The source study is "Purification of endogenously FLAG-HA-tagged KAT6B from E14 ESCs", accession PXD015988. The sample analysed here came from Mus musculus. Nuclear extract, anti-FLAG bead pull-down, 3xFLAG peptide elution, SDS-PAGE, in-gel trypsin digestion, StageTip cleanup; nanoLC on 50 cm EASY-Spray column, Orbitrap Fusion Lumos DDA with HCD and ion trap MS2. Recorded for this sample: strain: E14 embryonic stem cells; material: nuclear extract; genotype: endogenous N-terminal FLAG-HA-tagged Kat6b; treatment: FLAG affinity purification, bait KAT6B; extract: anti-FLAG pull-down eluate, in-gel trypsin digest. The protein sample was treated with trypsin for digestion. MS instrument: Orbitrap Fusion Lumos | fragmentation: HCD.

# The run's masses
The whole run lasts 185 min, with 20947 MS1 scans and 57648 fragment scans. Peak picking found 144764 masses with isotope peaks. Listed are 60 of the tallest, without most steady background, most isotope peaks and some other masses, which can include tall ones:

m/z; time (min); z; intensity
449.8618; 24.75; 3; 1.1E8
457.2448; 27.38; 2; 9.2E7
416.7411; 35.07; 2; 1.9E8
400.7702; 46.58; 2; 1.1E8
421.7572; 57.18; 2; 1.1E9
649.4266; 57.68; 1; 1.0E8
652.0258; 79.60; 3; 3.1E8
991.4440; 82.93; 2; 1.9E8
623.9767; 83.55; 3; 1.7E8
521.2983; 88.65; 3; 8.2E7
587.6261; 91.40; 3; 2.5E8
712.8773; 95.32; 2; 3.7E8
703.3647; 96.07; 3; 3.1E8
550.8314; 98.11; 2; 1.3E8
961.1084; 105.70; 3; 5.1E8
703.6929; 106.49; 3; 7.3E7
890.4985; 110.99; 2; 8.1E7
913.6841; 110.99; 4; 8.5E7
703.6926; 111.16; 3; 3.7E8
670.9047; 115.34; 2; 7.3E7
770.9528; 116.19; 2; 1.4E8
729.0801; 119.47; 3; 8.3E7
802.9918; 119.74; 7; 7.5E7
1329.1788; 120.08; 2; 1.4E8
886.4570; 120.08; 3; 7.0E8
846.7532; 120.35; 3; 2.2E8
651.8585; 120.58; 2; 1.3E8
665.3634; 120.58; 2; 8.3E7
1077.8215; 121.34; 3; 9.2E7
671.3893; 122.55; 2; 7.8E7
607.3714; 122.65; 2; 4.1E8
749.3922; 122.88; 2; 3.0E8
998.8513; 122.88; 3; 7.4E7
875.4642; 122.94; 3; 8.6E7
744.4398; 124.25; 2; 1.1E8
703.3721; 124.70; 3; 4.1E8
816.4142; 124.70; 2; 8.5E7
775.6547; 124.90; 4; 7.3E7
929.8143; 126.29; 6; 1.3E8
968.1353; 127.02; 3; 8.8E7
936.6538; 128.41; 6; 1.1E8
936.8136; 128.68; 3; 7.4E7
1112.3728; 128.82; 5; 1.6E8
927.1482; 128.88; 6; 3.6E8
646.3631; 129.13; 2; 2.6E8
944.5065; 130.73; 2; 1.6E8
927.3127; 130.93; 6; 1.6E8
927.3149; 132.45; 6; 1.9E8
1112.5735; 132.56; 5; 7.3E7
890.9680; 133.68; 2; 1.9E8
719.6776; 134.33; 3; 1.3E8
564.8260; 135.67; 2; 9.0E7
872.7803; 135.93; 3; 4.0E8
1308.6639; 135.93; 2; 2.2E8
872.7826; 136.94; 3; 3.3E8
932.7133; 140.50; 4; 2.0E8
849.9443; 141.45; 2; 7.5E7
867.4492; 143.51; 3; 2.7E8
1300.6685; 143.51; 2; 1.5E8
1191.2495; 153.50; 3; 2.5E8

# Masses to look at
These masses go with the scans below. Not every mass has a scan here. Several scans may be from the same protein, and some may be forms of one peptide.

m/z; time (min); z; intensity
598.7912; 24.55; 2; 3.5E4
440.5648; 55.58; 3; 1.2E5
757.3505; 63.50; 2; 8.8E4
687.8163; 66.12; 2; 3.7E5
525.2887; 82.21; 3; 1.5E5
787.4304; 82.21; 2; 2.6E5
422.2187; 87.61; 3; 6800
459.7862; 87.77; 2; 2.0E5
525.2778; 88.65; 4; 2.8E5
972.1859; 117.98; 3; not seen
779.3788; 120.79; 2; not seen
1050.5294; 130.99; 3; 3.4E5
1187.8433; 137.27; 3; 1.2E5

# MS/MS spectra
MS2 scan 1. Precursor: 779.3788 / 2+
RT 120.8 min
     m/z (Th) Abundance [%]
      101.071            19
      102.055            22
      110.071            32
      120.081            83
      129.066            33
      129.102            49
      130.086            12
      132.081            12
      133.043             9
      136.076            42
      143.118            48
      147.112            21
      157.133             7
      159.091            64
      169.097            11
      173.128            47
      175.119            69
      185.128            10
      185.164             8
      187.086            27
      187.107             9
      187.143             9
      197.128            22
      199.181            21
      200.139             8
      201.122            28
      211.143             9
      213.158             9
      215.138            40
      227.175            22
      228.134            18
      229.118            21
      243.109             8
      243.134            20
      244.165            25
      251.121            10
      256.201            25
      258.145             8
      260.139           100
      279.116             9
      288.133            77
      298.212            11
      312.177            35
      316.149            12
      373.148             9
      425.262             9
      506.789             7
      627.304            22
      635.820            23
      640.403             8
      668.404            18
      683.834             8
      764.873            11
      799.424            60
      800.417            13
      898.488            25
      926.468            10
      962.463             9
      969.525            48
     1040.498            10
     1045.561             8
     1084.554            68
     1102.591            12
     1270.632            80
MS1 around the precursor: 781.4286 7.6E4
Explained peaks: 175.119 = y1 +R, 312.177 = y2 +H, 425.262 = y3 +I, 799.424 = y6 +C[Carbamidomethyl]TL, 898.488 = y7 +V, 969.525 = y8 +A, 1084.554 = y9 +D, 1270.632 = y10 +W, 635.820 = y10++, 288.133 = b2 +TW, 627.304 = y10-NH3++, 260.139 = a2, 187.143 = internal TL-CO, 197.128 = internal TL-H2O, 199.181 = internal LI-CO, 215.138 = internal TL, 227.175 = internal LI, 373.148 = internal WDA, 110.071 = immonium H, 133.043 = immonium C(cam), 159.091 = immonium W
Hits:
1. TWWDAVC[Carbamidomethyl]TLIHR 0.90

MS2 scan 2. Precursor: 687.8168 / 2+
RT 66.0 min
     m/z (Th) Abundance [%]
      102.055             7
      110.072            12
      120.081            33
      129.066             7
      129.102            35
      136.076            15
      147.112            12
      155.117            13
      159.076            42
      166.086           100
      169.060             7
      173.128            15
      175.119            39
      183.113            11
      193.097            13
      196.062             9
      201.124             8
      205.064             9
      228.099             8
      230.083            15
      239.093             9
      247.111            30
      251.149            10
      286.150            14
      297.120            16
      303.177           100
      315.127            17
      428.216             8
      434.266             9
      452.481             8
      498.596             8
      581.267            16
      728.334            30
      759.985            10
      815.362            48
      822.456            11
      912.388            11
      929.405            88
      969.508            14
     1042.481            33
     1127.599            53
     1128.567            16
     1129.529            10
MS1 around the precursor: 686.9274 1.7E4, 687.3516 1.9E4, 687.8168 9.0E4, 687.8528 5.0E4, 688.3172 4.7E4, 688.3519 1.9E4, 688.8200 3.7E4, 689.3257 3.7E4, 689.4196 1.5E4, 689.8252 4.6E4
Explained peaks: 175.119 = y1 +R, 303.177 = y2 +Q, 581.267 = y4 +YD, 728.334 = y5 +F, 815.362 = y6 +S, 929.405 = y7 +N, 1042.481 = y8 +L, 1129.529 = y9 +S, 159.076 = b2 +TG, 286.150 = y2-NH3, 912.388 = y7-NH3, 228.099 = b3-H2O, 315.127 = b4-H2O, 428.216 = b5-H2O, 173.128 = internal SL-CO, 183.113 = internal SL-H2O, 201.124 = internal SL, 120.081 = immonium F, 136.076 = immonium Y
Hits:
1. TGSSLNSFYDQR 0.99

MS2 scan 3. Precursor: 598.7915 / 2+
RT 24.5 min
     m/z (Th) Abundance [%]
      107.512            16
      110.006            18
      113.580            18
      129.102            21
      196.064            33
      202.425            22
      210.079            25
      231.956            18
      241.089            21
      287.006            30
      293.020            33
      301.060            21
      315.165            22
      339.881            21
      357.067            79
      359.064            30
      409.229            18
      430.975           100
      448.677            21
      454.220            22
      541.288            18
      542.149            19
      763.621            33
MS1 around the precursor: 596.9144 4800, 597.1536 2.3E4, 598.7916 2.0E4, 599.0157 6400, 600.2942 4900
Explained peaks: 409.229 = y3 +PHR, 315.165 = b3 +LNS
Hits:
1. LNSNNSASPHR 0.60

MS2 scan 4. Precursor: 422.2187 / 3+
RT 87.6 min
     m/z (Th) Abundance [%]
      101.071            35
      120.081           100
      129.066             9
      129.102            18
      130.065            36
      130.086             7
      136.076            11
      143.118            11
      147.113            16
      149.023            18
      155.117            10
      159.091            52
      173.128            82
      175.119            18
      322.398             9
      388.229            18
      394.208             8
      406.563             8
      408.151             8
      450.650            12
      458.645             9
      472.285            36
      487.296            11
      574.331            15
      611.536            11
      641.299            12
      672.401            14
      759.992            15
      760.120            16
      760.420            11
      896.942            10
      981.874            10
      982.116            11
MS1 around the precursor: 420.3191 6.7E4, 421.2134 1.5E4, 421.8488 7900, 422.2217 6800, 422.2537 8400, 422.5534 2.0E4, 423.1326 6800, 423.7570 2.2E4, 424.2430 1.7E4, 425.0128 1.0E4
Explained peaks: 175.119 = y1 +R, 388.229 = y3 +VN, 487.296 = y4 +V, 574.331 = y5 +S, 760.420 = y6 +W, 129.066 = b2 +GA, 101.071 = a2, 120.081 = immonium F, 159.091 = immonium W
Hits:
1. GAQTFWSVVNR 0.99

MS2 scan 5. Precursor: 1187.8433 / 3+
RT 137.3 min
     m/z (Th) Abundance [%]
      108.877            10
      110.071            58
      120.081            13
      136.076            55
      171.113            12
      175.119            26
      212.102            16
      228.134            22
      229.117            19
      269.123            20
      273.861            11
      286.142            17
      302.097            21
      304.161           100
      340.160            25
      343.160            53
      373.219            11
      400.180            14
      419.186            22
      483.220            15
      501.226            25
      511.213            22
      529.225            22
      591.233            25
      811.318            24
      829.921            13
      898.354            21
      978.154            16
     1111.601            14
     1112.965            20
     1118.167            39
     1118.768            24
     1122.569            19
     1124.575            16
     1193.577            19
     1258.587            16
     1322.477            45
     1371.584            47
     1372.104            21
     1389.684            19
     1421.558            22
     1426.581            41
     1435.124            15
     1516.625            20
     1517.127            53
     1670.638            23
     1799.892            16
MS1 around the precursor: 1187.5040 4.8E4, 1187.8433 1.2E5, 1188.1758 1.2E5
Explained peaks: 175.119 = y1 +R, 304.161 = y2 +E, 419.186 = y3 +D, 591.233 = y5 +GD, 811.318 = y7 +GY, 898.354 = y8 +S, 1322.477 = y11 +TC[Carbamidomethyl]Y, 1421.558 = y12 +V, 1435.124 = y24++, 1516.625 = y25++ +Y, 228.134 = b3 +GGL, 343.160 = b4 +D, 400.180 = b5 +G, 529.225 = b6 +E, 1426.581 = y24-NH3++, 511.213 = b6-H2O, 501.226 = a6, 171.113 = internal GL, 229.117 = internal LD, 302.097 = internal DGE, 110.071 = immonium H, 120.081 = immonium F, 136.076 = immonium Y, 1517.127 = y25++ isotope
Hits:
1. GGLDGEYQDDSLDLLHYFTVTC[Carbamidomethyl]YSGYGDDER via the M+1 peak 0.90

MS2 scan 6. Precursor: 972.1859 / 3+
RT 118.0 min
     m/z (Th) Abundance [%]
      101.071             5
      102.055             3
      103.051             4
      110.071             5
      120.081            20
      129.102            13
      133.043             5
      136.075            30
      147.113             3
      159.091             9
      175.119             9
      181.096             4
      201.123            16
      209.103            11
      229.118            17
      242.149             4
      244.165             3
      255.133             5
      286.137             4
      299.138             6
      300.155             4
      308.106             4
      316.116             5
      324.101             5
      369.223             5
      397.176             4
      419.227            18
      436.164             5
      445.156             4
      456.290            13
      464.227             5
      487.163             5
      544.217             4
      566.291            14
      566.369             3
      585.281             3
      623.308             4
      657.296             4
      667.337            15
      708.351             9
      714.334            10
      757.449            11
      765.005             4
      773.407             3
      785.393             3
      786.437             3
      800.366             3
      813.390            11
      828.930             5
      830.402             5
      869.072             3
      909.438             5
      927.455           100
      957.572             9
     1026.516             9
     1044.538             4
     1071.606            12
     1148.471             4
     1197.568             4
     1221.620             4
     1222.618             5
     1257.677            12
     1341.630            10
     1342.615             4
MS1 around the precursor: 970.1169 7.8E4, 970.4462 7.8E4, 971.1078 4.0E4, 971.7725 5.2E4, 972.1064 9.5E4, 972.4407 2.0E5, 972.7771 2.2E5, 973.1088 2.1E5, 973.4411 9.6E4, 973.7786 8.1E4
Explained peaks: 175.119 = y1 +R, 456.290 = y4 +PAI, 757.449 = y7 +STL, 957.572 = y9 +SL, 1071.606 = y10 +N, 1257.677 = y11 +W, 209.103 = b2 +AH, 708.351 = b7, 623.308 = b11++, 828.930 = b15++, 101.071 = immonium Q, 110.071 = immonium H, 159.091 = immonium W
Hits:
1. AHNGSLQHLTWLGLQWNSLSTLPAIR via the M+1 peak 0.90

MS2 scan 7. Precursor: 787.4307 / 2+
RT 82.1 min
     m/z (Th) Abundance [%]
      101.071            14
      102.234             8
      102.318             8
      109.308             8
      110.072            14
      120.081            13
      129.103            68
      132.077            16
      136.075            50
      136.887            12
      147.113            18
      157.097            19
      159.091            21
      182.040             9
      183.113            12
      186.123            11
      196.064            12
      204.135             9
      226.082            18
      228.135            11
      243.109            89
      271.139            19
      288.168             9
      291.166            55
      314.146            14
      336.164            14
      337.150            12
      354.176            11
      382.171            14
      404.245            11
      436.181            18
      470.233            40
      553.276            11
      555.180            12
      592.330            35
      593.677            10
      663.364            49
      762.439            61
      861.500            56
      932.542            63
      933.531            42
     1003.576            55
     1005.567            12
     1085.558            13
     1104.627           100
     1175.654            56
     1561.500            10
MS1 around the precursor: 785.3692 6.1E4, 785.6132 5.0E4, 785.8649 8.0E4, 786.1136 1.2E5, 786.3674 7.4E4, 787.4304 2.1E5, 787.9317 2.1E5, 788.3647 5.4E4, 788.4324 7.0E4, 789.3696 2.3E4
Explained peaks: 147.113 = y1 +K, 204.135 = y2 +G, 291.166 = y3 +S, 404.245 = y4 +I, 592.330 = y6 +ST, 663.364 = y7 +A, 762.439 = y8 +V, 861.500 = y9 +V, 932.542 = y10 +A, 1003.576 = y11 +A, 1104.627 = y12 +T, 1175.654 = y13 +A, 157.097 = b2 +GV, 271.139 = b3 +N, 470.233 = b5 +QA, 186.123 = y2-H2O, 382.171 = b4-NH3, 553.276 = b6-H2O, 129.103 = a2, 243.109 = internal NQ, 314.146 = internal NQA, 101.071 = immonium Q
Hits:
1. GVNQATAAVVASTISGK 0.99

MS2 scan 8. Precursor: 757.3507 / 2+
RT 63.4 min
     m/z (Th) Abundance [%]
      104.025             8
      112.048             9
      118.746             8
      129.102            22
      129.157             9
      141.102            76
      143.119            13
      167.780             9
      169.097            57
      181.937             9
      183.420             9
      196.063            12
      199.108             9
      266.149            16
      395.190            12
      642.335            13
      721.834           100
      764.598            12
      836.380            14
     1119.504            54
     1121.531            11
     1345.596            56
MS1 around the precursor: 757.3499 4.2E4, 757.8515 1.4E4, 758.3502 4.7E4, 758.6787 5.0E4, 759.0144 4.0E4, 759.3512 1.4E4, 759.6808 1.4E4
Explained peaks: 836.380 = y7, 1119.504 = y10 +PAD, 1345.596 = y12 +PE, 721.834 = y13++ +P, 169.097 = b2 +AP, 266.149 = b3 +P, 395.190 = b4 +E, 141.102 = a2
Hits:
1. APPEPADSLTEAC[Carbamidomethyl]R 0.90

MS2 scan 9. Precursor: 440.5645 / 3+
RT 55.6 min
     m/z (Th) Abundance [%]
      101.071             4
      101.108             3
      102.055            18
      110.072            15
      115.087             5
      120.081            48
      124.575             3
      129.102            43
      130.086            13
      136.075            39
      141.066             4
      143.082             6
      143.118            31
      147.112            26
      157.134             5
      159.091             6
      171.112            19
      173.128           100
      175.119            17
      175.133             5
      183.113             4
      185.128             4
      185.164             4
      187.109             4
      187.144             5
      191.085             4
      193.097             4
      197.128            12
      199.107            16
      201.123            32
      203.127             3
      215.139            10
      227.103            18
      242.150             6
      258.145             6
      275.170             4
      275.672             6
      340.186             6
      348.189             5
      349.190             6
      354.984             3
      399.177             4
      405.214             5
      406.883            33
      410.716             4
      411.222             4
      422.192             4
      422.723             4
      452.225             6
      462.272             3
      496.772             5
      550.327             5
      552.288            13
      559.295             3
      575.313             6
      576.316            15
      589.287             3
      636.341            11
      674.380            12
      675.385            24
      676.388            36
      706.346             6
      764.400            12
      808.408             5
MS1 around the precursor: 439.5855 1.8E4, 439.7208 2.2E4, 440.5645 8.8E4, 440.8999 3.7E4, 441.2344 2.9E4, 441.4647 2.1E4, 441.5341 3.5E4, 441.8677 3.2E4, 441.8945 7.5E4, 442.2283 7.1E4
Explained peaks: 147.112 = y1 +K, 275.170 = y2 +Q, 550.327 = y4 +FK, 275.672 = y4++, 340.186 = y5++ +E, 808.408 = y6 +E, 496.772 = y8++ +LA, 406.883 = y10+++ +PE, 199.107 = b2 +TP, 129.102 = y1-H2O, 130.086 = y1-NH3, 258.145 = y2-NH3, 552.288 = y9-H2O++, 171.112 = a2, 405.214 = internal EFK, 411.222 = internal PELA, 101.071 = immonium Q, 101.108 = immonium K, 102.055 = immonium E, 120.081 = immonium F
Hits:
1. TPELAEEFKQK 0.99

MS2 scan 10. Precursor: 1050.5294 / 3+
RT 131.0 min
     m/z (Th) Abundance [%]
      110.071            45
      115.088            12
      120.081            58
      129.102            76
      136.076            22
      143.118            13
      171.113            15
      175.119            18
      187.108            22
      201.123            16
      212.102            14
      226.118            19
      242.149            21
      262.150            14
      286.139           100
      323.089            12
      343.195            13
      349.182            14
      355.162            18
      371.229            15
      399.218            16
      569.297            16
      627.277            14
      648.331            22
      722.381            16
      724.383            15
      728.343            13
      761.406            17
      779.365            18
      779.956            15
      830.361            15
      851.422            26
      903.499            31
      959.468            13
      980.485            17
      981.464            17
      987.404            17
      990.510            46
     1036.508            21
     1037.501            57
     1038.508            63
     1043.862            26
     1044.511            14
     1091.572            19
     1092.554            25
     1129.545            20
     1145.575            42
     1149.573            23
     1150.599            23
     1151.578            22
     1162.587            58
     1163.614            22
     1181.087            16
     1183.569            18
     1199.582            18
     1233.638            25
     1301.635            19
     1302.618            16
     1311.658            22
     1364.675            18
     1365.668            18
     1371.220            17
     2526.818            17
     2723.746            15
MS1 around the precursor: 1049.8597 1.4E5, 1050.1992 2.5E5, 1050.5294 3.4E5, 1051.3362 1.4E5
Explained peaks: 175.119 = y1 +R, 648.331 = y6, 761.406 = y7 +I, 903.499 = y9 +AA, 990.510 = y10 +S, 1091.572 = y11 +T, 1162.587 = y12 +A, 1233.638 = y13 +A, 1364.675 = y14 +M, 171.113 = b2 +GL, 286.139 = b3 +D, 399.218 = b4 +I, 1199.582 = b11, 1145.575 = y12-NH3, 1302.618 = y25-NH3++, 1149.573 = b22-H2O++, 143.118 = a2, 371.229 = a4, 1043.862 = precursor-H2O+++, 343.195 = internal VDK, 1365.668 = y14 isotope
Hits:
1. GLDIKQ[Deamidated]EELGDLVDKEMAATSAAIEAATTR via the M+2 peak 0.60
2. GLDIKQEELGDLVDKEMAATSAAIEAATTR via the M+3 peak 0.30

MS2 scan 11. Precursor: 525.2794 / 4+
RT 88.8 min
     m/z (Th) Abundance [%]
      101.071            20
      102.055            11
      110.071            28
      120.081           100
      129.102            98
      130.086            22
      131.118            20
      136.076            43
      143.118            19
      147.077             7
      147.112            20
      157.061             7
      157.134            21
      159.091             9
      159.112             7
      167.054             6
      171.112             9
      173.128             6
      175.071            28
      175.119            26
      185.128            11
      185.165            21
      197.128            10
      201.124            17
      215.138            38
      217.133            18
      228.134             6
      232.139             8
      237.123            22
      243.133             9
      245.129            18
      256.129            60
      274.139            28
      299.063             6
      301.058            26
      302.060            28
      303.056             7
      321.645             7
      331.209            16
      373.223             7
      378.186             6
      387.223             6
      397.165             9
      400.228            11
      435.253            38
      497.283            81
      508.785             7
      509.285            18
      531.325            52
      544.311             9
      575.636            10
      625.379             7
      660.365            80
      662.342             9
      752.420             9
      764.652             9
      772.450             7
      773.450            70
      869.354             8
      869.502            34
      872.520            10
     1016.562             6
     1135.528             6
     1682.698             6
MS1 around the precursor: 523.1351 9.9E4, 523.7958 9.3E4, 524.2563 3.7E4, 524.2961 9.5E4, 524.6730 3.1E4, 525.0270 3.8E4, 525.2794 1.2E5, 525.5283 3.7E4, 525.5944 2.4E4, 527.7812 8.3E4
Explained peaks: 175.119 = y1 +R, 400.228 = y3 +PQ, 497.283 = y4 +P, 625.379 = y5 +K, 772.450 = y6 +F, 869.502 = y7 +P, 435.253 = y7++, 1016.562 = y8 +F, 508.785 = y8++, 575.636 = y14+++, 373.223 = internal PFK, 397.165 = internal C[Carbamidomethyl]VH, 101.071 = immonium Q, 110.071 = immonium H, 120.081 = immonium F, 509.285 = y8++ isotope, 773.450 = y6 isotope
Hits:
1. LC[Carbamidomethyl]VHC[Carbamidomethyl]LQAVFPFKPPQR via the M+1 peak 0.98

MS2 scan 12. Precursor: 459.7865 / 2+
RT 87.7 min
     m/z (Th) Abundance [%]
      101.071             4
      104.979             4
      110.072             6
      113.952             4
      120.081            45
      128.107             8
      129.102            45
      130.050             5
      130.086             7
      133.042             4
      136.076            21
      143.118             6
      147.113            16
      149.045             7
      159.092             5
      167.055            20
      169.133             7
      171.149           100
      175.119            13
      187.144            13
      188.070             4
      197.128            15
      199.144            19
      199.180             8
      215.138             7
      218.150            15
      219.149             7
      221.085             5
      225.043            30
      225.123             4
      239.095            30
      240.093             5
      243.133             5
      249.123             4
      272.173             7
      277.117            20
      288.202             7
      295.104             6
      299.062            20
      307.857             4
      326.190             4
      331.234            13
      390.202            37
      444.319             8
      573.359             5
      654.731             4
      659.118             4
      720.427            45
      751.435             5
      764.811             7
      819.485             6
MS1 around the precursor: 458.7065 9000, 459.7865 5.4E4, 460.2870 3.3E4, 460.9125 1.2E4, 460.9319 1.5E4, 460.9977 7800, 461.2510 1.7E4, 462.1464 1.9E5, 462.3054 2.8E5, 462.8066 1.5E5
Explained peaks: 147.113 = y1 +K, 218.150 = y2 +A, 331.234 = y3 +I, 444.319 = y4 +L, 573.359 = y5 +E, 720.427 = y6 +F, 199.144 = b2 +VV, 129.102 = y1-H2O, 130.086 = y1-NH3, 171.149 = a2, 390.202 = internal FEL, 120.081 = immonium F
Hits:
1. VVFELIAK 0.99

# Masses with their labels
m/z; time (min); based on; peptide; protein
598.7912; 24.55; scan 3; LNSNNSASPHR (uncertain); Ranbp2, if the peptide is right
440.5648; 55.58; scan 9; TPELAEEFKQK; Ranbp2
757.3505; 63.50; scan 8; APPEPADSLTEAC[Carbamidomethyl]R; Hip1
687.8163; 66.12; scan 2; TGSSLNSFYDQR; Ranbp2
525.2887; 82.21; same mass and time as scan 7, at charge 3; GVNQATAAVVASTISGK; Hip1
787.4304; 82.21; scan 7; GVNQATAAVVASTISGK; Hip1
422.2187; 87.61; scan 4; GAQTFWSVVNR; Hip1
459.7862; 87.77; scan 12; VVFELIAK; Dnajc21
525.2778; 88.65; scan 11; LC[Carbamidomethyl]VHC[Carbamidomethyl]LQAVFPFKPPQR via the M+1 peak; Mau2
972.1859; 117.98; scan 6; AHNGSLQHLTWLGLQWNSLSTLPAIR via the M+1 peak; Ranbp2
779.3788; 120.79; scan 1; TWWDAVC[Carbamidomethyl]TLIHR; Ranbp2
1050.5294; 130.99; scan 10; GLDIKQ[Deamidated]EELGDLVDKEMAATSAAIEAATTR via the M+2 peak (uncertain); Hip1
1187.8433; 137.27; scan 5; GGLDGEYQDDSLDLLHYFTVTC[Carbamidomethyl]YSGYGDDER via the M+1 peak; Dnajc21

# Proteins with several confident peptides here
- Scans 1, 2, 6 and 9: 4 peptides of E3 SUMO-protein ligase RanBP2 (Ranbp2, Q9ERU9). These scans cover residues 429-454, 530-541, 585-596 and 1965-1975 of its 3053 residues. Scan 3 may belong here too.
- Scans 4, 7, 8 and 10: 4 peptides of Huntingtin-interacting protein 1 (Hip1, Q8VD75). These scans cover residues 72-82, 705-718, 763-792 and 933-949 of its 1029 residues.
- Scans 5 and 12: 2 peptides of DnaJ homolog subfamily C member 21 (Dnajc21, E9Q8D0). These scans cover residues 75-105 and 113-120 of its 531 residues.